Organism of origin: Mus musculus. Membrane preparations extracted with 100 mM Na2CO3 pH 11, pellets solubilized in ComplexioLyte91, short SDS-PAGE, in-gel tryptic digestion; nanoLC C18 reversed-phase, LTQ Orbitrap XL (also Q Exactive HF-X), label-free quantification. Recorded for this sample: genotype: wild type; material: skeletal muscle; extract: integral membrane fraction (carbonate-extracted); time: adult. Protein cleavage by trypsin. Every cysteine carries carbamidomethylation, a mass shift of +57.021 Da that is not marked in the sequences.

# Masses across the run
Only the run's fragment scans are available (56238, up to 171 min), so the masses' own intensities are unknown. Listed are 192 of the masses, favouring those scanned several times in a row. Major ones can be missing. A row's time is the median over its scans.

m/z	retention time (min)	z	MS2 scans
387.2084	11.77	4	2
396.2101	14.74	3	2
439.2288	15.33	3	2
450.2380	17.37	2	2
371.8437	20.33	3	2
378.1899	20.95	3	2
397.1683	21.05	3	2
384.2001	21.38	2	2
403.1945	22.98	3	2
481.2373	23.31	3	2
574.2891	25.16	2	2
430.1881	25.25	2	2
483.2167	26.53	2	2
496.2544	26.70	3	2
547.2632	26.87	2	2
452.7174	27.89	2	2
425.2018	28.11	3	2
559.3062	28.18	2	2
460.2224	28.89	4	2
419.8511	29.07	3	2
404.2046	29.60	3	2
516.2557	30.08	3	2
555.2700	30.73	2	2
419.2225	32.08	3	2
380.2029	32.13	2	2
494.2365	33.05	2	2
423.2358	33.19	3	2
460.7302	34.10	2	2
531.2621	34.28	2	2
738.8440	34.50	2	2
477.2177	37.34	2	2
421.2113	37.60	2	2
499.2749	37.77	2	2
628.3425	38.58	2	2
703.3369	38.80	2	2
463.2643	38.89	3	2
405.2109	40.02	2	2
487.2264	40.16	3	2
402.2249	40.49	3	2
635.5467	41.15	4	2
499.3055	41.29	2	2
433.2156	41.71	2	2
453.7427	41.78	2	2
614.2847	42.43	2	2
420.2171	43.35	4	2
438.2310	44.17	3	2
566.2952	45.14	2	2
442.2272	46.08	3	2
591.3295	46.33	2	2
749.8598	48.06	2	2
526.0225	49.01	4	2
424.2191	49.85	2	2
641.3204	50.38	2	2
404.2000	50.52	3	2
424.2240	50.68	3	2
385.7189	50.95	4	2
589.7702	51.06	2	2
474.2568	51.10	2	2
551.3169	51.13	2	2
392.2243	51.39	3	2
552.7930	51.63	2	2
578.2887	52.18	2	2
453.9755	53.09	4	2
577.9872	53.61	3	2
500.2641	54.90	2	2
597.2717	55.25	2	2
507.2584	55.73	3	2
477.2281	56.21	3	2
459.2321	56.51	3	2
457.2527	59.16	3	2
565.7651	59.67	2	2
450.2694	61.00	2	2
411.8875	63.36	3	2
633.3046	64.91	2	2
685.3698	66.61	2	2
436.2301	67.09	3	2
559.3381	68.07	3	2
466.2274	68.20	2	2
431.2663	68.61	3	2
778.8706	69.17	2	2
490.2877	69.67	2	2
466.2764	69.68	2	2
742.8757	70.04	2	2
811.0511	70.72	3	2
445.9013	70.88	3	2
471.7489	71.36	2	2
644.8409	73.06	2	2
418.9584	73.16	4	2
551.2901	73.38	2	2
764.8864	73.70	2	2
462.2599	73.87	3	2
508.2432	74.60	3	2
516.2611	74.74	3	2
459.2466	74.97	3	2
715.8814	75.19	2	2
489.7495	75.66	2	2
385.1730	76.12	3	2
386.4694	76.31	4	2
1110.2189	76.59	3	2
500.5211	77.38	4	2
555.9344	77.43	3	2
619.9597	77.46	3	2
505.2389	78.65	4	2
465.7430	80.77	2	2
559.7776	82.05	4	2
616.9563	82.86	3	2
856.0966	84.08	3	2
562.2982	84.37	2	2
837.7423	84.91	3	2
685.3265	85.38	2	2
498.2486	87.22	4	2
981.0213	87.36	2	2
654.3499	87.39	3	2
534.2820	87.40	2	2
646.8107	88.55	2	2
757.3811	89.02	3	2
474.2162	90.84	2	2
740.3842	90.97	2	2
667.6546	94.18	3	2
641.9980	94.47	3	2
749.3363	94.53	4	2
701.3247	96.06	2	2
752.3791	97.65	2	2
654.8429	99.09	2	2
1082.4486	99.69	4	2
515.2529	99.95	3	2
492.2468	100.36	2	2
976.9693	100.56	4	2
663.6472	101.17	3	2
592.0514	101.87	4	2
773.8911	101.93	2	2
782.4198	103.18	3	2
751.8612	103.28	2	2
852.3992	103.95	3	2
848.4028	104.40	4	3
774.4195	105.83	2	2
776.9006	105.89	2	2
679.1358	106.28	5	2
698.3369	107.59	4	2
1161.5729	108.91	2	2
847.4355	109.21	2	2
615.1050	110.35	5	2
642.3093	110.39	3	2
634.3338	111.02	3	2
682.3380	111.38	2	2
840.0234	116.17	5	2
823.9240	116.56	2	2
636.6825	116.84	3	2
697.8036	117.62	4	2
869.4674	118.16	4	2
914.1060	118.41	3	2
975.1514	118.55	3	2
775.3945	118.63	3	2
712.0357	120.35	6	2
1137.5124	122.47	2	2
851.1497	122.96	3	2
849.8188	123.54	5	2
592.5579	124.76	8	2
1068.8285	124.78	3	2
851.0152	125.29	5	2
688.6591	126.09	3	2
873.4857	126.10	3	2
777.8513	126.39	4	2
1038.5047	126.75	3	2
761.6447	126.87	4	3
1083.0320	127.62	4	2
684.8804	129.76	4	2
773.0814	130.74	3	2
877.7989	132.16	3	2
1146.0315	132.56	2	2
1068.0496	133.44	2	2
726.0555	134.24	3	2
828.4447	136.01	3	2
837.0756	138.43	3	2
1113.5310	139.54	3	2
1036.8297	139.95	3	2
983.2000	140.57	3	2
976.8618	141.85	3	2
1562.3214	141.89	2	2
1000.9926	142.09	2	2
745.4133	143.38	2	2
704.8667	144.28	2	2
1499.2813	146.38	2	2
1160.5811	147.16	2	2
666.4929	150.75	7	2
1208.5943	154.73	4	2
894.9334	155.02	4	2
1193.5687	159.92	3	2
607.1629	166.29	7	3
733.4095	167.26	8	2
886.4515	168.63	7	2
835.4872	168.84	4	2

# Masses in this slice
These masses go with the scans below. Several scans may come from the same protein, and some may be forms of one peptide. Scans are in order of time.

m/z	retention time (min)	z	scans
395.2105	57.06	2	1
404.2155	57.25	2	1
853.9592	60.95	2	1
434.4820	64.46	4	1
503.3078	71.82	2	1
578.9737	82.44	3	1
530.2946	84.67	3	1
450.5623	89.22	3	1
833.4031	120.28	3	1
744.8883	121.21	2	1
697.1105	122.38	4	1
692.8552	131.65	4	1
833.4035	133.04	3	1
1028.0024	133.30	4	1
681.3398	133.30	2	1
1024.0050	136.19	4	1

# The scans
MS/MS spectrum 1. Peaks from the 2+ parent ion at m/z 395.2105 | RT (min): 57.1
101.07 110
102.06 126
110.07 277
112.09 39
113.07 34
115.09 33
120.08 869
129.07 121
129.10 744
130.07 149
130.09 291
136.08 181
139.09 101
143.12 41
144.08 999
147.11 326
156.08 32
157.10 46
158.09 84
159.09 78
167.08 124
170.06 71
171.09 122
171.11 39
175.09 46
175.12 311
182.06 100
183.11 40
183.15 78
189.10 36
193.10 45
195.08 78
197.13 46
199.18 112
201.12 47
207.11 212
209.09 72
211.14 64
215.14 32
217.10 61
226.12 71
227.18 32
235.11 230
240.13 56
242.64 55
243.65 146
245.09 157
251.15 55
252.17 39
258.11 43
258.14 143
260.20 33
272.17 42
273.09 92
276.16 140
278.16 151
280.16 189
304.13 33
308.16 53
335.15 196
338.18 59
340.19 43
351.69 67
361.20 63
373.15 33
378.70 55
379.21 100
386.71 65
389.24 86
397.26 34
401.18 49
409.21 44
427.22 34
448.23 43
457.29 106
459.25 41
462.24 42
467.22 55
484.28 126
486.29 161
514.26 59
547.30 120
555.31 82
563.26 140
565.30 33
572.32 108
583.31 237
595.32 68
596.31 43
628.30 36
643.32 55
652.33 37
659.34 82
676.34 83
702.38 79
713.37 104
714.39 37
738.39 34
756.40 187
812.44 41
Best hit: SFS(-h2o)PLEK
Certainty: highly likely
Not ruled out: -
From: Sarcalumenin (Srl, Q7TQ48)
Identified fragments: 147.11 [y1+] | 276.16 [y2+] | 389.24 [y3+] | 486.29 [y4+] | 243.65 [y4++] | 555.31 [y5+] | 278.16 [y5++] | 702.38 [y6+] | 351.69 [y6++] | 235.11 [b2+] | 304.13 [b3+] | 401.18 [b4+] | 514.26 [b5+] | 643.32 [b6+] | 129.10 [y1-H2O+] | 130.09 [y1-NH3+] | 258.14 [y2-H2O+] | 217.10 [b2-H2O+] | 207.11 [a2+] | 280.16 [S(-h2o)PL internal] | 340.19 [PLE internal] | 409.21 [S(-h2o)PLE internal] | 102.06 [immonium E] | 120.08 [immonium F]

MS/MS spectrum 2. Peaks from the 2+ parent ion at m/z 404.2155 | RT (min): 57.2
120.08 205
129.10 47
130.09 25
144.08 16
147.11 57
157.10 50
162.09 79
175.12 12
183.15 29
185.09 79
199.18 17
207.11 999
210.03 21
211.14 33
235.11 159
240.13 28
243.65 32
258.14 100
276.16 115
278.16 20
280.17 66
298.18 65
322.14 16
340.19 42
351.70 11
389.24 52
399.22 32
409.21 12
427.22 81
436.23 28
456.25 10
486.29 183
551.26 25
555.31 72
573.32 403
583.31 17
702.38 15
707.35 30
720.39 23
Compared with scan 1, this peptide measures about 18.01 Da heavier. Recurring here: scan 1's b2+, y1+, y2+, y3+, y4+ and y4++. Shifted by that mass: scan 1's b3+ to 322.14, y5+ to 573.32, y6+ to 720.39.
Best hit: SFSPLEK
Certainty: almost certain
Not ruled out: -
From: Sarcalumenin (Srl, Q7TQ48)
Identified fragments: 147.11 [y1+] | 276.16 [y2+] | 389.24 [y3+] | 486.29 [y4+] | 243.65 [y4++] | 573.32 [y5+] | 720.39 [y6+] | 235.11 [b2+] | 322.14 [b3+] | 129.10 [y1-H2O+] | 130.09 [y1-NH3+] | 258.14 [y2-H2O+] | 555.31 [y5-H2O+] | 278.16 [y5-H2O++] | 702.38 [y6-H2O+] | 351.70 [y6-H2O++] | 207.11 [a2+] | 157.10 [SP-CO internal] | 183.15 [PL-CO internal] | 185.09 [SP internal] | 211.14 [PL internal] | 280.17 [SPL-H2O internal] | 298.18 [SPL internal] | 340.19 [PLE internal] | 427.22 [SPLE internal] | 120.08 [immonium F]

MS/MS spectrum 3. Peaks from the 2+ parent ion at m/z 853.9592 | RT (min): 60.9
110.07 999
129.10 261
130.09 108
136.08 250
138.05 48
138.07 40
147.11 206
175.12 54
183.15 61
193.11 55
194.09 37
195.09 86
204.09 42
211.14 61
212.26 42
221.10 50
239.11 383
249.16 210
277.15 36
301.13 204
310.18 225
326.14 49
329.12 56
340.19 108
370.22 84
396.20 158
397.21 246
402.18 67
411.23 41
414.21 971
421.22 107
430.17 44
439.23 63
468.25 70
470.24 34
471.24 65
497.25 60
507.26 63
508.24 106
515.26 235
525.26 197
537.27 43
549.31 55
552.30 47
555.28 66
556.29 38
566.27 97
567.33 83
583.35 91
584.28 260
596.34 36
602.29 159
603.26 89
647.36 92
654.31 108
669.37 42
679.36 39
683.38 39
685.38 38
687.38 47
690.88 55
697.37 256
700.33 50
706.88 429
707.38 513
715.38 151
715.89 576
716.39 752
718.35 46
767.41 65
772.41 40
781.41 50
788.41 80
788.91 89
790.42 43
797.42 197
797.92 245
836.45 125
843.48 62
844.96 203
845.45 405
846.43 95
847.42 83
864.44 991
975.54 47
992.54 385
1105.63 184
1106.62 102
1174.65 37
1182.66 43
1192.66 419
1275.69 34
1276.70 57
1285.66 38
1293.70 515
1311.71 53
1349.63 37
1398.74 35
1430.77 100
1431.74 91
Best hit: IYHTSIKPLEQSYK
Certainty: almost certain
Not ruled out: -
From: Sarcalumenin (Srl, Q7TQ48)
Identified fragments: 147.11 [y1+] | 310.18 [y2+] | 397.21 [y3+] | 525.26 [y4+] | 654.31 [y5+] | 864.44 [y7+] | 992.54 [y8+] | 1105.63 [y9+] | 1192.66 [y10+] | 1293.70 [y11+] | 647.36 [y11++] | 1430.77 [y12+] | 715.89 [y12++] | 797.42 [y13++] | 277.15 [b2+] | 414.21 [b3+] | 515.26 [b4+] | 602.29 [b5+] | 715.38 [b6+] | 843.48 [b7+] | 1182.66 [b10+] | 129.10 [y1-H2O+] | 130.09 [y1-NH3+] | 507.26 [y4-H2O+] | 508.24 [y4-NH3+] | 846.43 [y7-H2O+] | 847.42 [y7-NH3+] | 1174.65 [y10-H2O+] | 1275.69 [y11-H2O+] | 706.88 [y12-H2O++] | 788.41 [y13-H2O++] | 788.91 [y13-NH3++] | 396.20 [b3-H2O+] | 497.25 [b4-H2O+] | 584.28 [b5-H2O+] | 697.37 [b6-H2O+] | 249.16 [a2+] | 687.38 [a6+] | 844.96 [prec-H2O++] | 845.45 [prec-NH3++] | 183.15 [PL-CO internal] | 211.14 [PL internal] | 221.10 [HT-H2O internal] | 239.11 [HT internal] | 301.13 [YH internal] | 326.14 [HTS internal] | 340.19 [PLE internal] | 402.18 [YHT internal] | 439.23 [HTSI internal] | 555.28 [PLEQS internal] | 110.07 [immonium H] | 136.08 [immonium Y] | 707.38 [y12-H2O++ M+1] | 716.39 [y12++ M+1] | 797.92 [y13++ M+1]

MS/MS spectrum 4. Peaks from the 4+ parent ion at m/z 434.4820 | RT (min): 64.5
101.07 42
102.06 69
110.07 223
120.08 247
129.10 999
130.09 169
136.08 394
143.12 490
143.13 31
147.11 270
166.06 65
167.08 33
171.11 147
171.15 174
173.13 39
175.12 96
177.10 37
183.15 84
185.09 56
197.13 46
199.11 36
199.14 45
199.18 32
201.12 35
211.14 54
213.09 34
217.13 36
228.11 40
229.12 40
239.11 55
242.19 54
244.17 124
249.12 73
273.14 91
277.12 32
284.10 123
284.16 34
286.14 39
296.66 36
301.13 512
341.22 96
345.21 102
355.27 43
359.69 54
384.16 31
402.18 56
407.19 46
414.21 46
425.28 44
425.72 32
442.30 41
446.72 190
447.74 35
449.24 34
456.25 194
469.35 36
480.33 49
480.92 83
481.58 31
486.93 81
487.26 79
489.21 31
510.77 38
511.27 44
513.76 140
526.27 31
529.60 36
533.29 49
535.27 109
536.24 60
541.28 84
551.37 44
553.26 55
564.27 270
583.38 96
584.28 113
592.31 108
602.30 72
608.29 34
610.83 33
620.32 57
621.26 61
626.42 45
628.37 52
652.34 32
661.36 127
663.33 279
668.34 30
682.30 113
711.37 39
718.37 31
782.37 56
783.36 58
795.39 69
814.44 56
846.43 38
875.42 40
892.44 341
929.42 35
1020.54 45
Compared with scan 3, this peptide measures about 28.00 Da heavier. Shared peaks include that scan's b3+ and y1+. Moved by the same mass, divided by the ion's charge: that scan's y4+ to 553.26, y5+ to 682.30, y7+ to 892.44, y8+ to 1020.54, y11++ to 661.36.
Best hit: IYHTSIKPLEQS(fo)YK
Certainty: highly likely
Not ruled out: -
From: Sarcalumenin (Srl, Q7TQ48)
Identified fragments: 147.11 [y1+] | 553.26 [y4+] | 682.30 [y5+] | 795.39 [y6+] | 892.44 [y7+] | 446.72 [y7++] | 1020.54 [y8+] | 510.77 [y8++] | 610.83 [y10++] | 661.36 [y11++] | 486.93 [y12+++] | 541.28 [y13+++] | 414.21 [b3+] | 129.10 [y1-H2O+] | 130.09 [y1-NH3+] | 407.19 [y3-H2O+] | 536.24 [y4-NH3+] | 652.34 [y11-H2O++] | 584.28 [b5-H2O+] | 402.18 [YHT internal] | 489.21 [YHTS internal] | 101.07 [immonium Q] | 102.06 [immonium E] | 110.07 [immonium H] | 136.08 [immonium Y]

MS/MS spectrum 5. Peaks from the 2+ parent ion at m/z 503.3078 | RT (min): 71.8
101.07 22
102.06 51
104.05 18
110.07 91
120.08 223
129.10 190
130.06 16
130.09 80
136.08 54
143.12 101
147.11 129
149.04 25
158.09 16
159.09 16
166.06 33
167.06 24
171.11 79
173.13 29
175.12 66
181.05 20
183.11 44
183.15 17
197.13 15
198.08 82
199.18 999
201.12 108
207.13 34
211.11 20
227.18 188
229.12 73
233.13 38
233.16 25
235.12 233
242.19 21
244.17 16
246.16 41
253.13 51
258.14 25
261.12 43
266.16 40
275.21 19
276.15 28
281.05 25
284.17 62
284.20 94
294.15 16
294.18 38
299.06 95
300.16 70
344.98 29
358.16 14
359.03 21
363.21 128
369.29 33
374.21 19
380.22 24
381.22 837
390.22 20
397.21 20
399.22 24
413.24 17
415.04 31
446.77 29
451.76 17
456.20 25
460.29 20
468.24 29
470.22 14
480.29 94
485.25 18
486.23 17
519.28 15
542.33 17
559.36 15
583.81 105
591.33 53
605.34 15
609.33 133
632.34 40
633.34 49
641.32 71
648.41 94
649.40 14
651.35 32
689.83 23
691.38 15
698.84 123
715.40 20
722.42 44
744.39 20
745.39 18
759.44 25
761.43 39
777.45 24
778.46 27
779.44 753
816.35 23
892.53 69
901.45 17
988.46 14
Best hit: LIGIEVPHK
Certainty: almost certain
Not ruled out: -
From: Sarcalumenin (Srl, Q7TQ48)
Identified fragments: 147.11 [y1+] | 284.17 [y2+] | 381.22 [y3+] | 480.29 [y4+] | 609.33 [y5+] | 722.42 [y6+] | 779.44 [y7+] | 892.53 [y8+] | 446.77 [y8++] | 227.18 [b2+] | 284.20 [b3+] | 129.10 [y1-H2O+] | 130.09 [y1-NH3+] | 266.16 [y2-H2O+] | 363.21 [y3-H2O+] | 591.33 [y5-H2O+] | 761.43 [y7-H2O+] | 199.18 [a2+] | 143.12 [IG-CO internal] | 171.11 [IG internal] | 197.13 [VP internal] | 201.12 [EV-CO internal] | 207.13 [PH-CO internal] | 211.11 [EV-H2O internal] | 229.12 [EV internal] | 235.12 [PH internal] | 300.16 [GIE internal] | 399.22 [GIEV internal] | 413.24 [IGIE internal] | 102.06 [immonium E] | 110.07 [immonium H]

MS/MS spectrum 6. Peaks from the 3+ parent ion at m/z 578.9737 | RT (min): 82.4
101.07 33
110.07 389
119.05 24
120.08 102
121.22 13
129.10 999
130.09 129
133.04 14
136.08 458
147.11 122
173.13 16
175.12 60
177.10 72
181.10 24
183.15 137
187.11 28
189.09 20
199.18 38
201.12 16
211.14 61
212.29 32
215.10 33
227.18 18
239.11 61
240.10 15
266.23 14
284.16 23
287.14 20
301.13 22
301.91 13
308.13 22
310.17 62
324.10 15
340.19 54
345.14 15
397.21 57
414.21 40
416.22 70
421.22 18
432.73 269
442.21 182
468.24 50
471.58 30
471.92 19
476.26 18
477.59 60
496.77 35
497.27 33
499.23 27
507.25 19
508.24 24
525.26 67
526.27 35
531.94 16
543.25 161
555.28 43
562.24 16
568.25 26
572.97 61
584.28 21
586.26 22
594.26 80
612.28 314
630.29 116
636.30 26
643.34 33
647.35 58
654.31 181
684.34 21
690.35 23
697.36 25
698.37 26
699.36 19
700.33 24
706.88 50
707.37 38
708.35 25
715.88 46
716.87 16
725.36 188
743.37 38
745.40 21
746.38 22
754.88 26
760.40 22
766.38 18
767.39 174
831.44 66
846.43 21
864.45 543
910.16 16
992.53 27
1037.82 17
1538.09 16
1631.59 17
Relative to scan 3, the neutral mass is about 28.00 Da heavier. Shared peaks include scan 3's y1+, y2+, y3+, y5+, y7+, y8+, y11++ and y12++. Shifted by that mass: that scan's b3+ to 442.21, b4+ to 543.25, b5+ to 630.29, b6+ to 743.37.
Best hit: (fo)-IYHTSIKPLEQSYK
Certainty: highly likely
Not ruled out: -
From: Sarcalumenin (Srl, Q7TQ48)
Identified fragments: 147.11 [y1+] | 310.17 [y2+] | 397.21 [y3+] | 654.31 [y5+] | 767.39 [y6+] | 864.45 [y7+] | 432.73 [y7++] | 992.53 [y8+] | 496.77 [y8++] | 647.35 [y11++] | 715.88 [y12++] | 477.59 [y12+++] | 442.21 [b3+] | 543.25 [b4+] | 630.29 [b5+] | 743.37 [b6+] | 129.10 [y1-H2O+] | 130.09 [y1-NH3+] | 507.25 [y4-H2O+] | 508.24 [y4-NH3+] | 636.30 [y5-H2O+] | 846.43 [y7-H2O+] | 706.88 [y12-H2O++] | 707.37 [y12-NH3++] | 287.14 [b2-H2O+] | 612.28 [b5-H2O+] | 725.36 [b6-H2O+] | 414.21 [a3+] | 572.97 [prec-H2O+++] | 173.13 [SI-CO internal] | 183.15 [PL-CO internal] | 189.09 [TS internal] | 201.12 [SI internal] | 211.14 [PL internal] | 239.11 [HT internal] | 301.13 [YH internal] | 340.19 [PLE internal] | 345.14 [EQS internal] | 468.24 [PLEQ internal] | 555.28 [PLEQS internal] | 101.07 [immonium Q] | 110.07 [immonium H] | 136.08 [immonium Y]

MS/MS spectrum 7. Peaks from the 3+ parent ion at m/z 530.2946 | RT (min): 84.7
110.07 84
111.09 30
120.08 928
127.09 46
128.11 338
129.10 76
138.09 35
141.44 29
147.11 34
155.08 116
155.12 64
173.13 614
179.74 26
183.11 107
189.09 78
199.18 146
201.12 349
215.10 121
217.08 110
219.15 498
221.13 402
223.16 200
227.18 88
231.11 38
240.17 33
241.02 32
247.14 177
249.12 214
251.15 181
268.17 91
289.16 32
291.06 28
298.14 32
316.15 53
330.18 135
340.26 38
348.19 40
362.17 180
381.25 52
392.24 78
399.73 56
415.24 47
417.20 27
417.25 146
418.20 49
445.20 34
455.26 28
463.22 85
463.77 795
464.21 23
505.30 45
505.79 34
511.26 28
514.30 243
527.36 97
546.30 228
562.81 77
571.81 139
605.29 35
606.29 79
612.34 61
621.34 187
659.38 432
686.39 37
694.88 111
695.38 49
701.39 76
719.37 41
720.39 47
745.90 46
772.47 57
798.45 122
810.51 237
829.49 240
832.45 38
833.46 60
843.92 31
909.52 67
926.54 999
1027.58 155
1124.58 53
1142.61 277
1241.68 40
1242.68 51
Best hit: VTFVDTPGIIENRK
Certainty: almost certain
Not ruled out: -
From: Sarcalumenin (Srl, Q7TQ48)
Identified fragments: 147.11 [y1+] | 417.25 [y3+] | 546.30 [y4+] | 659.38 [y5+] | 772.47 [y6+] | 829.49 [y7+] | 415.24 [y7++] | 926.54 [y8+] | 463.77 [y8++] | 1027.58 [y9+] | 514.30 [y9++] | 1142.61 [y10+] | 571.81 [y10++] | 1241.68 [y11+] | 621.34 [y11++] | 694.88 [y12++] | 201.12 [b2+] | 348.19 [b3+] | 129.10 [y1-H2O+] | 909.52 [y8-NH3+] | 455.26 [y8-NH3++] | 505.30 [y9-H2O++] | 505.79 [y9-NH3++] | 562.81 [y10-H2O++] | 612.34 [y11-H2O++] | 183.11 [b2-H2O+] | 330.18 [b3-H2O+] | 173.13 [a2+] | 127.09 [PG-CO internal] | 155.08 [PG internal] | 189.09 [DT-CO internal] | 199.18 [II-CO internal] | 215.10 [VD internal] | 217.08 [DT internal] | 219.15 [FV-CO internal] | 221.13 [TF-CO internal] | 227.18 [II internal] | 231.11 [TF-H2O internal] | 247.14 [FV internal] | 249.12 [TF internal] | 268.17 [PGI internal] | 298.14 [VDT-H2O internal] | 316.15 [VDT internal] | 362.17 [FVD internal] | 381.25 [PGII internal] | 463.22 [TFVD internal] | 120.08 [immonium F] | 1242.68 [y11+ M+1]

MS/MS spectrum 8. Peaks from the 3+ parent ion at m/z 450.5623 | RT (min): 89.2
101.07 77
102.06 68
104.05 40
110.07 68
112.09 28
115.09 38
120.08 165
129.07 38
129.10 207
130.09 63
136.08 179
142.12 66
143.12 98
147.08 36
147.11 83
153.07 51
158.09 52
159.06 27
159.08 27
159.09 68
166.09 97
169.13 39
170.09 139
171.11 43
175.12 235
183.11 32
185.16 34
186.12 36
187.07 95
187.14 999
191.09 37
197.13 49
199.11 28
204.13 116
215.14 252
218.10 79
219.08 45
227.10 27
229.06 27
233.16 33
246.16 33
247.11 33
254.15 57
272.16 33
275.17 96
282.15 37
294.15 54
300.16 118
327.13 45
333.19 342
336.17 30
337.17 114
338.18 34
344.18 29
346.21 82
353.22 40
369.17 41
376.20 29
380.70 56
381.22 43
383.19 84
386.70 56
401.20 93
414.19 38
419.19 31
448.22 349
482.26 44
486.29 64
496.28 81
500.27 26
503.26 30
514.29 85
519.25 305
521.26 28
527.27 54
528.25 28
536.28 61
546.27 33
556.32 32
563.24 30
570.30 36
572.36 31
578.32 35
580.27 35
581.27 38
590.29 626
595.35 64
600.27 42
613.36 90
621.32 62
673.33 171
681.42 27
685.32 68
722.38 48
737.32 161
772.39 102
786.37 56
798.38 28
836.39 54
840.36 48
Best hit: TIEGIVM(ox)AADSAR
Certainty: almost certain
Not ruled out: -
From: Sarcalumenin (Srl, Q7TQ48)
Identified fragments: 175.12 [y1+] | 246.16 [y2+] | 333.19 [y3+] | 448.22 [y4+] | 519.25 [y5+] | 590.29 [y6+] | 737.32 [y7+] | 369.17 [y7++] | 836.39 [y8+] | 215.14 [b2+] | 344.18 [b3+] | 401.20 [b4+] | 514.29 [b5+] | 613.36 [b6+] | 158.09 [y1-NH3+] | 673.33 [y7-CH4SO+] | 337.17 [y7-CH4SO++] | 772.39 [y8-CH4SO+] | 197.13 [b2-H2O+] | 383.19 [b4-H2O+] | 496.28 [b5-H2O+] | 595.35 [b6-H2O+] | 187.14 [a2+] | 486.29 [a5+] | 143.12 [GI-CO internal] | 159.08 [SA internal] | 171.11 [GI internal] | 187.07 [EG internal] | 191.09 [M(ox)A-CO internal] | 219.08 [M(ox)A internal] | 247.11 [VM(ox) internal] | 282.15 [IEG-H2O internal] | 300.16 [IEG internal] | 102.06 [immonium E] | 104.05 [immonium M] | 112.09 [immonium R-NH3]

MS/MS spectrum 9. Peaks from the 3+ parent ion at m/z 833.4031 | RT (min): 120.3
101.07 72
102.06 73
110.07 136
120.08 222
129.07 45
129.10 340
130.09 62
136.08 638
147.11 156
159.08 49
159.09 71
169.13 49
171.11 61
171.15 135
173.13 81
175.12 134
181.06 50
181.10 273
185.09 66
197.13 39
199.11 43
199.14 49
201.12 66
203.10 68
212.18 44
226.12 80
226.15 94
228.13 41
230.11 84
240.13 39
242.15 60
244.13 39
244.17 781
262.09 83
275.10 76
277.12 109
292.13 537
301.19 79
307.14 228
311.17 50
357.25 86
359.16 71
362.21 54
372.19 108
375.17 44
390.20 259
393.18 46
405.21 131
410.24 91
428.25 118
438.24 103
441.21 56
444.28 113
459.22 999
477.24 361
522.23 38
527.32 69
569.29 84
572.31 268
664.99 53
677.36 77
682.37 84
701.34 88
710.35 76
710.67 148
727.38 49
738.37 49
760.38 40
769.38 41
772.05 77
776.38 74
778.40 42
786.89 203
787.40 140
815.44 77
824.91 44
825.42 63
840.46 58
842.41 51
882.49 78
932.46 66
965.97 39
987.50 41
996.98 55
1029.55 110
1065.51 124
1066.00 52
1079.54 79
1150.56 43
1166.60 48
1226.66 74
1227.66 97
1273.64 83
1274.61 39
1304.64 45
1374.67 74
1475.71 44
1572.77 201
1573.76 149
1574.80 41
Best hit: YQLYTGAEPTTS(fo)EFTVLMHGPK
Certainty: more likely than not
Not ruled out: YQLYTGAEPTT(fo)SEFTVLMHGPK, less likely
Same sequence; the site is what is uncertain.
From: Sarcalumenin (Srl, Q7TQ48)
Identified fragments for the leading candidate: 147.11 [y1+] | 244.17 [y2+] | 301.19 [y3+] | 438.24 [y4+] | 569.29 [y5+] | 682.37 [y6+] | 882.49 [y8+] | 1029.55 [y9+] | 1273.64 [y11+] | 1374.67 [y12+] | 1475.71 [y13+] | 738.37 [y13++] | 1572.77 [y14+] | 786.89 [y14++] | 965.97 [y18++] | 292.13 [b2+] | 405.21 [b3+] | 129.10 [y1-H2O+] | 130.09 [y1-NH3+] | 226.15 [y2-H2O+] | 842.41 [y15-H2O++] | 275.10 [b2-NH3+] | 230.11 [TGA internal] | 359.16 [TGAE internal] | 477.24 [EFTV internal] | 101.07 [immonium Q] | 102.06 [immonium E] | 110.07 [immonium H] | 120.08 [immonium F] | 136.08 [immonium Y]

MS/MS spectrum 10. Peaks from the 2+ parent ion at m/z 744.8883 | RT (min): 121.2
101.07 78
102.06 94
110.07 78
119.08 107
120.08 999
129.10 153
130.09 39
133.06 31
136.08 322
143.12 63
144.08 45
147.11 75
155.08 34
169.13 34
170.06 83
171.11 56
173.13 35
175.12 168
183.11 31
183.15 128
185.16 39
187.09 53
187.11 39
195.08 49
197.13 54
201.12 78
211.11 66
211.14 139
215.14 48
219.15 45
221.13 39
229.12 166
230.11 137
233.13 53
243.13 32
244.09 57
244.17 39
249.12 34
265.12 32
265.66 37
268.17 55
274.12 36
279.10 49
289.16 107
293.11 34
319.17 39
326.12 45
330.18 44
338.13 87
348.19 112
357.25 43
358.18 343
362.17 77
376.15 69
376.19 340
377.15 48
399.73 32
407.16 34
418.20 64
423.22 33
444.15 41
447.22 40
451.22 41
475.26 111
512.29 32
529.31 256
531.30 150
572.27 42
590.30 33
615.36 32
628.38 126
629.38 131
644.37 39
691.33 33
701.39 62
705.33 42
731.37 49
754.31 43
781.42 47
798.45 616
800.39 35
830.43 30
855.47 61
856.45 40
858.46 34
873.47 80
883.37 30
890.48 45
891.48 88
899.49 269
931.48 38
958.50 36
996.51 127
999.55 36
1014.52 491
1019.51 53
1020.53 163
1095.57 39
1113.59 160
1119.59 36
Best hit: (fo)-VTFVDTPGIIENR
Certainty: more likely than not
Not ruled out: VT(fo)FVDTPGIIENR, less likely
Same sequence; the site is what is uncertain.
From: Sarcalumenin (Srl, Q7TQ48)
Identified fragments for the leading candidate: 175.12 [y1+] | 289.16 [y2+] | 418.20 [y3+] | 644.37 [y5+] | 701.39 [y6+] | 798.45 [y7+] | 399.73 [y7++] | 899.49 [y8+] | 1014.52 [y9+] | 1113.59 [y10+] | 229.12 [b2+] | 691.33 [b6+] | 781.42 [y7-NH3+] | 996.51 [y9-H2O+] | 211.11 [b2-H2O+] | 358.18 [b3-H2O+] | 572.27 [b5-H2O+] | 201.12 [a2+] | 348.19 [a3+] | 143.12 [GI-CO internal] | 155.08 [PG internal] | 171.11 [GI internal] | 215.14 [IE-CO internal] | 221.13 [TF-CO internal] | 243.13 [IE internal] | 244.09 [EN internal] | 249.12 [TF internal] | 268.17 [PGI internal] | 362.17 [FVD internal] | 102.06 [immonium E] | 120.08 [immonium F]

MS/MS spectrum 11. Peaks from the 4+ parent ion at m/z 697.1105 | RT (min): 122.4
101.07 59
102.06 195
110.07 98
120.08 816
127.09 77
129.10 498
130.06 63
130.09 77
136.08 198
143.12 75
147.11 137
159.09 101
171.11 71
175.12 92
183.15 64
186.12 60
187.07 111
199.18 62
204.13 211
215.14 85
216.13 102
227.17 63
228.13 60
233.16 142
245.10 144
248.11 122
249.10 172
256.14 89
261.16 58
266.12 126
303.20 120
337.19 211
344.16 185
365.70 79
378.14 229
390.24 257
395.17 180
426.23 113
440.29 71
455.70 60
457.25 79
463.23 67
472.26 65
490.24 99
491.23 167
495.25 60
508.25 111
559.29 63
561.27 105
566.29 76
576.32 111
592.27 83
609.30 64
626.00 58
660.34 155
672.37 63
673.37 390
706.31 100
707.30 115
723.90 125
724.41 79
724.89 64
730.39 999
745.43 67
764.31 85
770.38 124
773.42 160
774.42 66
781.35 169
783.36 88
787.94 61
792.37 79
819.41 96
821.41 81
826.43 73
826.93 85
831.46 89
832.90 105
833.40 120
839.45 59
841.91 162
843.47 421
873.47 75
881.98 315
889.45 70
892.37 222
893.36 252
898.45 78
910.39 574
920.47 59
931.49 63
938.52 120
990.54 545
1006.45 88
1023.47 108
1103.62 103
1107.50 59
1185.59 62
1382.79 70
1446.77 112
Best hit: QHEITDGEITSKPM(ox)VLFLGPWSVGK
Certainty: almost certain
Not ruled out: -
From: Sarcalumenin (Srl, Q7TQ48)
Identified fragments: 147.11 [y1+] | 204.13 [y2+] | 303.20 [y3+] | 390.24 [y4+] | 576.32 [y5+] | 673.37 [y6+] | 337.19 [y6++] | 730.39 [y7+] | 365.70 [y7++] | 843.47 [y8+] | 990.54 [y9+] | 1103.62 [y10+] | 1446.77 [y13+] | 723.90 [y13++] | 787.94 [y14++] | 831.46 [y15++] | 881.98 [y16++] | 938.52 [y17++] | 266.12 [b2+] | 395.17 [b3+] | 508.25 [b4+] | 609.30 [b5+] | 781.35 [b7+] | 910.39 [b8+] | 455.70 [b8++] | 1023.47 [b9+] | 792.37 [b14++] | 841.91 [b15++] | 898.45 [b16++] | 129.10 [y1-H2O+] | 130.09 [y1-NH3+] | 186.12 [y2-H2O+] | 559.29 [y5-NH3+] | 1382.79 [y13-CH4SO+] | 873.47 [y16-NH3++] | 248.11 [b2-H2O+] | 249.10 [b2-NH3+] | 378.14 [b3-NH3+] | 490.24 [b4-H2O+] | 491.23 [b4-NH3+] | 592.27 [b5-NH3+] | 706.31 [b6-H2O+] | 707.30 [b6-NH3+] | 764.31 [b7-NH3+] | 892.37 [b8-H2O+] | 893.36 [b8-NH3+] | 1006.45 [b9-NH3+] | 1107.50 [b10-NH3+] | 783.36 [b14-H2O++] | 832.90 [b15-H2O++] | 833.40 [b15-NH3++] | 889.45 [b16-H2O++] | 101.07 [a1+] | 143.12 [LG-CO internal] | 171.11 [LG internal] | 187.07 [GE internal] | 215.14 [IT internal] | 216.13 [SK internal] | 233.16 [LF-CO internal] | 245.10 [PM(ox) internal] | 261.16 [LF internal] | 344.16 [PM(ox)V internal] | 457.25 [PM(ox)VL internal] | 472.26 [KPM(ox)V internal] | 102.06 [immonium E] | 110.07 [immonium H] | 120.08 [immonium F] | 159.09 [immonium W]

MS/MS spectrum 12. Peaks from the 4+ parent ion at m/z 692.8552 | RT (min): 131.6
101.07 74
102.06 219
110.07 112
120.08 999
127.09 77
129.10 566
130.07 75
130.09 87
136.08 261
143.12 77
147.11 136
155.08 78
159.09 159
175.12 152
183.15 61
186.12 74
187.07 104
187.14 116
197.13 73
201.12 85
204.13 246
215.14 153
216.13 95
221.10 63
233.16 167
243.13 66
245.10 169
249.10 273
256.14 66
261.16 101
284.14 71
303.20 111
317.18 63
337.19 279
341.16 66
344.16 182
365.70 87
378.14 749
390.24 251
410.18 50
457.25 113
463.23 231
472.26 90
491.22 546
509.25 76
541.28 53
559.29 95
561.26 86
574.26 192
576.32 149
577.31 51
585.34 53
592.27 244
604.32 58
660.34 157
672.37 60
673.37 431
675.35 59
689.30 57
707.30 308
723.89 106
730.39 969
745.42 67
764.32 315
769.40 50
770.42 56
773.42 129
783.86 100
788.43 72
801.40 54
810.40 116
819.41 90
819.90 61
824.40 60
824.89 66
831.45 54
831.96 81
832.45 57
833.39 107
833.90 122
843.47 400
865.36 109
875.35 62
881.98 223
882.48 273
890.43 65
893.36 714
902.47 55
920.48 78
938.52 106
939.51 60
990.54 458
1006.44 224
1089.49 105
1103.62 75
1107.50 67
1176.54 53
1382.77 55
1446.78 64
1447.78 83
Against scan 11, the neutral mass is about 17.02 Da lighter. Recurring here: that scan's y7++, y8+, y9+, y10+, y13+, y13++, y16++ and y17++. Shifted by that mass: scan 11's b2+ to 249.10, b3+ to 378.14, b4+ to 491.22, b5+ to 592.27, b7+ to 764.32.
Best hit: (pyro)-QHEITDGEITSKPM(ox)VLFLGPWSVGK
Certainty: almost certain
Not ruled out: -
From: Sarcalumenin (Srl, Q7TQ48)
Identified fragments: 147.11 [y1+] | 204.13 [y2+] | 303.20 [y3+] | 390.24 [y4+] | 576.32 [y5+] | 673.37 [y6+] | 337.19 [y6++] | 730.39 [y7+] | 365.70 [y7++] | 843.47 [y8+] | 990.54 [y9+] | 1103.62 [y10+] | 1446.78 [y13+] | 723.89 [y13++] | 881.98 [y16++] | 938.52 [y17++] | 249.10 [b2+] | 378.14 [b3+] | 491.22 [b4+] | 592.27 [b5+] | 707.30 [b6+] | 764.32 [b7+] | 893.36 [b8+] | 1006.44 [b9+] | 1107.50 [b10+] | 783.86 [b14++] | 833.39 [b15++] | 129.10 [y1-H2O+] | 130.09 [y1-NH3+] | 186.12 [y2-H2O+] | 574.26 [b5-H2O+] | 875.35 [b8-H2O+] | 1089.49 [b10-H2O+] | 221.10 [a2+] | 463.23 [a4+] | 865.36 [a8+] | 127.09 [GP-CO internal] | 155.08 [GP internal] | 187.07 [GE internal] | 187.14 [IT-CO internal] | 197.13 [IT-H2O internal] | 215.14 [IT internal] | 216.13 [SK internal] | 233.16 [LF-CO internal] | 243.13 [EI internal] | 245.10 [PM(ox) internal] | 256.14 [PW-CO internal] | 261.16 [LF internal] | 284.14 [PW internal] | 317.18 [TSK internal] | 341.16 [GPW internal] | 344.16 [PM(ox)V internal] | 457.25 [PM(ox)VL internal] | 472.26 [KPM(ox)V internal] | 604.32 [PM(ox)VLF internal] | 101.07 [immonium Q] | 102.06 [immonium E] | 110.07 [immonium H] | 120.08 [immonium F] | 159.09 [immonium W] | 833.90 [b15++ M+1] | 882.48 [y16++ M+1] | 1447.78 [y13+ M+1]

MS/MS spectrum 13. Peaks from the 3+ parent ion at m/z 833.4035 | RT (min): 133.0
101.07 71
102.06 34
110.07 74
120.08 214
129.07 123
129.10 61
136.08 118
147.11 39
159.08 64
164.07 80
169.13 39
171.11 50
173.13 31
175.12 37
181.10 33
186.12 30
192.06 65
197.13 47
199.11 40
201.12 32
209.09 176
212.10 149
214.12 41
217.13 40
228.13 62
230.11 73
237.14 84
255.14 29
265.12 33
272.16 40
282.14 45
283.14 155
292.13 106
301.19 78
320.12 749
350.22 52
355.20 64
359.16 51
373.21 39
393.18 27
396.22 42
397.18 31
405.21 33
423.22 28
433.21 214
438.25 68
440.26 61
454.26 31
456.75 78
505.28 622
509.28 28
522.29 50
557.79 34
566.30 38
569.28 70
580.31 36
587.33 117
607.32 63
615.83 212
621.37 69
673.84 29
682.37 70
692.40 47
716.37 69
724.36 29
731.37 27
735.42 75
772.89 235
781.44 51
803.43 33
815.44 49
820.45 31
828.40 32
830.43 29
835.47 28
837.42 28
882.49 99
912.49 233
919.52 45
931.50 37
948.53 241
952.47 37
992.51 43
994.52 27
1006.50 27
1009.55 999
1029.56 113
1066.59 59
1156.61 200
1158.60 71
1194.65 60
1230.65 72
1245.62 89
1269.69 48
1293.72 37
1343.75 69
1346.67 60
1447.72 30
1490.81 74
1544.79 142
Best hit: (fo)-YQLYTGAEPTTSEFTVLMHGPK
Certainty: highly likely
Not ruled out: -
From: Sarcalumenin (Srl, Q7TQ48)
Identified fragments: 147.11 [y1+] | 301.19 [y3+] | 438.25 [y4+] | 569.28 [y5+] | 682.37 [y6+] | 781.44 [y7+] | 882.49 [y8+] | 1029.56 [y9+] | 1158.60 [y10+] | 1245.62 [y11+] | 1346.67 [y12+] | 673.84 [y12++] | 1447.72 [y13+] | 724.36 [y13++] | 1544.79 [y14+] | 772.89 [y14++] | 192.06 [b1+] | 320.12 [b2+] | 433.21 [b3+] | 129.10 [y1-H2O+] | 828.40 [y15-H2O++] | 164.07 [a1+] | 292.13 [a2+] | 405.21 [a3+] | 212.10 [TGA-H2O internal] | 230.11 [TGA internal] | 359.16 [TGAE internal] | 393.18 [YTGA internal] | 101.07 [immonium Q] | 102.06 [immonium E] | 110.07 [immonium H] | 120.08 [immonium F] | 136.08 [immonium Y]

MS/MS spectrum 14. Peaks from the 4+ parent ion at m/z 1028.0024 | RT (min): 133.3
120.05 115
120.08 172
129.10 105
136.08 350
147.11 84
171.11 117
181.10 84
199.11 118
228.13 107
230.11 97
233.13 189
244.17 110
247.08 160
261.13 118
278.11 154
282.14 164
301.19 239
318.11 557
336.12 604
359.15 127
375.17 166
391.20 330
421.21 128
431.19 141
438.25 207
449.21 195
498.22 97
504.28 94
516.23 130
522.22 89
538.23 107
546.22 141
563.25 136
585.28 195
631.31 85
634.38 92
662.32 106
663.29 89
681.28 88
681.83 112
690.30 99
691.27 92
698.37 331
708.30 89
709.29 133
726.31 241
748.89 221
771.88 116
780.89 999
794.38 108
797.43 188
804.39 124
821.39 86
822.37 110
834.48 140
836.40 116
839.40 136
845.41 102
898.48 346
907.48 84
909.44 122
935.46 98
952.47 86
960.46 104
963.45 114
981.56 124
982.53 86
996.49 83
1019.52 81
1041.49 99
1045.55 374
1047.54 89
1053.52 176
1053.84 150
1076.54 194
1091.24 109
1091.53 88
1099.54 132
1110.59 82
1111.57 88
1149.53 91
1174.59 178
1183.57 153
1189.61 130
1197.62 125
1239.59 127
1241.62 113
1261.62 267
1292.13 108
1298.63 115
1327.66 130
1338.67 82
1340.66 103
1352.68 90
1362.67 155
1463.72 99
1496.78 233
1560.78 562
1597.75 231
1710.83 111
Compared with scan 13, this peptide measures about 1610.79 Da heavier. Recurring here: scan 13's y1+, y3+ and y4+.
Best hit: STM(ox)INYLLGLEDTRYQLYTGAEPTTSEFTVLM(ox)HGPK
Certainty: almost certain
Not ruled out: -
From: Sarcalumenin (Srl, Q7TQ48)
Identified fragments: 147.11 [y1+] | 244.17 [y2+] | 301.19 [y3+] | 438.25 [y4+] | 585.28 [y5+] | 698.37 [y6+] | 797.43 [y7+] | 898.48 [y8+] | 1045.55 [y9+] | 1174.59 [y10+] | 1261.62 [y11+] | 631.31 [y11++] | 421.21 [y11+++] | 1362.67 [y12+] | 681.83 [y12++] | 1463.72 [y13+] | 1560.78 [y14+] | 780.89 [y14++] | 845.41 [y15++] | 909.44 [y17++] | 1041.49 [y19++] | 996.49 [y26+++] | 336.12 [b3+] | 449.21 [b4+] | 563.25 [b5+] | 726.31 [b6+] | 839.40 [b7+] | 952.47 [b8+] | 129.10 [y1-H2O+] | 834.48 [y8-CH4SO+] | 981.56 [y9-CH4SO+] | 1110.59 [y10-CH4SO+] | 1197.62 [y11-CH4SO+] | 1496.78 [y14-CH4SO+] | 748.89 [y14-CH4SO++] | 771.88 [y14-H2O++] | 836.40 [y15-H2O++] | 318.11 [b3-H2O+] | 431.19 [b4-H2O+] | 546.22 [b5-NH3+] | 662.32 [b6-CH4SO+] | 708.30 [b6-H2O+] | 709.29 [b6-NH3+] | 821.39 [b7-H2O+] | 822.37 [b7-NH3+] | 935.46 [b8-NH3+] | 1597.75 [b28-NH3++] | 171.11 [LG internal] | 181.10 [PT-H2O internal] | 199.11 [PT internal] | 228.13 [IN internal] | 230.11 [TGA internal] | 233.13 [M(ox)I-CO internal] | 261.13 [M(ox)I internal] | 278.11 [NY internal] | 359.15 [TGAE internal] | 375.17 [M(ox)IN internal] | 391.20 [INY internal] | 504.28 [INYL internal] | 516.23 [PTTSE internal] | 538.23 [M(ox)INY internal] | 663.29 [PTTSEF internal] | 120.08 [immonium F] | 136.08 [immonium Y]

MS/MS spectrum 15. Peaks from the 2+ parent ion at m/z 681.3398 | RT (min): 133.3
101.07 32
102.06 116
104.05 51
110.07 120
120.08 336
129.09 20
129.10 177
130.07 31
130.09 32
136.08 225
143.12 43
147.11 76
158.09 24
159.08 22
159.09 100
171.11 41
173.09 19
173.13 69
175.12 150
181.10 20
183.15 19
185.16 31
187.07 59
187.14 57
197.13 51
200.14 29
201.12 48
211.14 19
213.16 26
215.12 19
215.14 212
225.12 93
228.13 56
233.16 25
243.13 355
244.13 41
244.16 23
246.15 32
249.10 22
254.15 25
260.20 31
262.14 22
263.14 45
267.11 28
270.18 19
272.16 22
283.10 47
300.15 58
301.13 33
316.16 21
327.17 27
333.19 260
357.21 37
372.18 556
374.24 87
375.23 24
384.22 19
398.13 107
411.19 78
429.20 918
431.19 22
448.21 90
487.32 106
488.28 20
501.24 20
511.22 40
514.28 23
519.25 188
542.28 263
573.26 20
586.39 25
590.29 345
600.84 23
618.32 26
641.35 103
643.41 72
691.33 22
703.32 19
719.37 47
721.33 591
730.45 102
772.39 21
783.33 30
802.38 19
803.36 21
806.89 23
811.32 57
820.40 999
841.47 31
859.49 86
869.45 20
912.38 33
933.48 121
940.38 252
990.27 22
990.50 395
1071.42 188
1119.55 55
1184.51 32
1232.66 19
Compared with scan 8, this peptide measures about 12.00 Da heavier. Shared peaks include scan 8's y1+, y2+, y3+, y4+, y5+ and y6+.
Best hit: (fo)-TIEGIVMAADSAR
Certainty: highly likely
Not ruled out: -
From: Sarcalumenin (Srl, Q7TQ48)
Identified fragments: 175.12 [y1+] | 246.15 [y2+] | 333.19 [y3+] | 448.21 [y4+] | 519.25 [y5+] | 590.29 [y6+] | 721.33 [y7+] | 820.40 [y8+] | 933.48 [y9+] | 990.50 [y10+] | 1119.55 [y11+] | 243.13 [b2+] | 372.18 [b3+] | 429.20 [b4+] | 542.28 [b5+] | 641.35 [b6+] | 772.39 [b7+] | 158.09 [y1-NH3+] | 316.16 [y3-NH3+] | 431.19 [y4-NH3+] | 501.24 [y5-H2O+] | 573.26 [y6-NH3+] | 703.32 [y7-H2O+] | 803.36 [y8-NH3+] | 225.12 [b2-H2O+] | 411.19 [b4-H2O+] | 102.06 [a1+] | 215.14 [a2+] | 514.28 [a5+] | 143.12 [GI-CO internal] | 159.08 [SA internal] | 171.11 [GI internal] | 185.16 [IV-CO internal] | 187.07 [EG internal] | 213.16 [IV internal] | 270.18 [GIV internal] | 300.15 [IEG internal] | 104.05 [immonium M]

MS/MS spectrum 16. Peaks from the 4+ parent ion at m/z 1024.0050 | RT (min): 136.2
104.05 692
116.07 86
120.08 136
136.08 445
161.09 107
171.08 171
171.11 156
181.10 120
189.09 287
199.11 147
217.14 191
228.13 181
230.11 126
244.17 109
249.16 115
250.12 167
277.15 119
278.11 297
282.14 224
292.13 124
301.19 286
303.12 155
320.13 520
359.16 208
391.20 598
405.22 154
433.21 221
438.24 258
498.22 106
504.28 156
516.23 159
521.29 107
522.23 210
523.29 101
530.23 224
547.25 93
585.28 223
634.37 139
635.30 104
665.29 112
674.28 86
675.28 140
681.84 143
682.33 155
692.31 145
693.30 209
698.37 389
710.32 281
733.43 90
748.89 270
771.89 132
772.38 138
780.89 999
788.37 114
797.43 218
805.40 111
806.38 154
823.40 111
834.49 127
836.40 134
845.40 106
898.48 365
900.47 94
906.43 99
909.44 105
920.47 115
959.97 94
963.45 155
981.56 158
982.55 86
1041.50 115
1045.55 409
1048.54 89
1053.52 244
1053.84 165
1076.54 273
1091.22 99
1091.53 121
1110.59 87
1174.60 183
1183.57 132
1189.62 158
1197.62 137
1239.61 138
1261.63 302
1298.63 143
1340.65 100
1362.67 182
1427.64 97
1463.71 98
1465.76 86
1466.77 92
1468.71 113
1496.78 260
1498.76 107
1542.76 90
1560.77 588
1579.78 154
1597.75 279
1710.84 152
Compared with scan 14, the neutral mass is about 15.99 Da lighter. The peaks in common include that scan's y12+, y12++, y13+, y14+, y14++, y15++, y17++ and y19++. Moved by the same mass: scan 14's b3+ to 320.13, b4+ to 433.21, b5+ to 547.25, b6+ to 710.32, b7+ to 823.40.
Best hit: STMINYLLGLEDTRYQLYTGAEPTTSEFTVLM(ox)HGPK
Certainty: almost certain
Not ruled out: -
From: Sarcalumenin (Srl, Q7TQ48)
Identified fragments: 244.17 [y2+] | 301.19 [y3+] | 438.24 [y4+] | 585.28 [y5+] | 698.37 [y6+] | 797.43 [y7+] | 898.48 [y8+] | 1045.55 [y9+] | 1174.60 [y10+] | 1261.63 [y11+] | 1362.67 [y12+] | 681.84 [y12++] | 1463.71 [y13+] | 1560.77 [y14+] | 780.89 [y14++] | 845.40 [y15++] | 909.44 [y17++] | 959.97 [y18++] | 1041.50 [y19++] | 189.09 [b2+] | 320.13 [b3+] | 433.21 [b4+] | 547.25 [b5+] | 710.32 [b6+] | 823.40 [b7+] | 733.43 [y7-CH4SO+] | 834.49 [y8-CH4SO+] | 981.56 [y9-CH4SO+] | 1110.59 [y10-CH4SO+] | 1197.62 [y11-CH4SO+] | 1496.78 [y14-CH4SO+] | 1542.76 [y14-H2O+] | 748.89 [y14-CH4SO++] | 771.89 [y14-H2O++] | 772.38 [y14-NH3++] | 836.40 [y15-H2O++] | 171.08 [b2-H2O+] | 530.23 [b5-NH3+] | 692.31 [b6-H2O+] | 693.30 [b6-NH3+] | 805.40 [b7-H2O+] | 806.38 [b7-NH3+] | 161.09 [a2+] | 292.13 [a3+] | 405.22 [a4+] | 171.11 [LG internal] | 181.10 [PT-H2O internal] | 199.11 [PT internal] | 228.13 [IN internal] | 230.11 [TGA internal] | 249.16 [YL-CO internal] | 250.12 [NY-CO internal] | 277.15 [YL internal] | 278.11 [NY internal] | 391.20 [INY internal] | 504.28 [INYL internal] | 516.23 [PTTSE internal] | 104.05 [immonium M] | 120.08 [immonium F] | 136.08 [immonium Y]

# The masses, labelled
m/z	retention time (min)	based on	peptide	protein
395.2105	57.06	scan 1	SFS(-h2o)PLEK	Srl
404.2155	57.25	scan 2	SFSPLEK	Srl
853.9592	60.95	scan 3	IYHTSIKPLEQSYK	Srl
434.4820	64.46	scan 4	IYHTSIKPLEQS(fo)YK	Srl
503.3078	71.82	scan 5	LIGIEVPHK	Srl
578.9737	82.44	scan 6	(fo)-IYHTSIKPLEQSYK	Srl
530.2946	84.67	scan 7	VTFVDTPGIIENRK	Srl
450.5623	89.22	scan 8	TIEGIVM(ox)AADSAR	Srl
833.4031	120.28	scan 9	YQLYTGAEPTTS(fo)EFTVLMHGPK (site uncertain)	Srl
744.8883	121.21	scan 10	(fo)-VTFVDTPGIIENR (site uncertain)	Srl
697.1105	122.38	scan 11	QHEITDGEITSKPM(ox)VLFLGPWSVGK	Srl
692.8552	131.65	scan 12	(pyro)-QHEITDGEITSKPM(ox)VLFLGPWSVGK	Srl
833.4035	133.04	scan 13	(fo)-YQLYTGAEPTTSEFTVLMHGPK	Srl
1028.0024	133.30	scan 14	STM(ox)INYLLGLEDTRYQLYTGAEPTTSEFTVLM(ox)HGPK	Srl
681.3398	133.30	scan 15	(fo)-TIEGIVMAADSAR	Srl
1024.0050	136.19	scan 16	STMINYLLGLEDTRYQLYTGAEPTTSEFTVLM(ox)HGPK	Srl

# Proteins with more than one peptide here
- Scans 1, 2, 3, 4, 5, 6, 7, 8, 9, 10, 11, 12, 13, 14, 15 and 16: 9 peptides of Sarcalumenin (Srl, Q7TQ48). These scans cover residues 62-75, 81-141, 144-163, 172-180 and 185-198 of its 472 residues.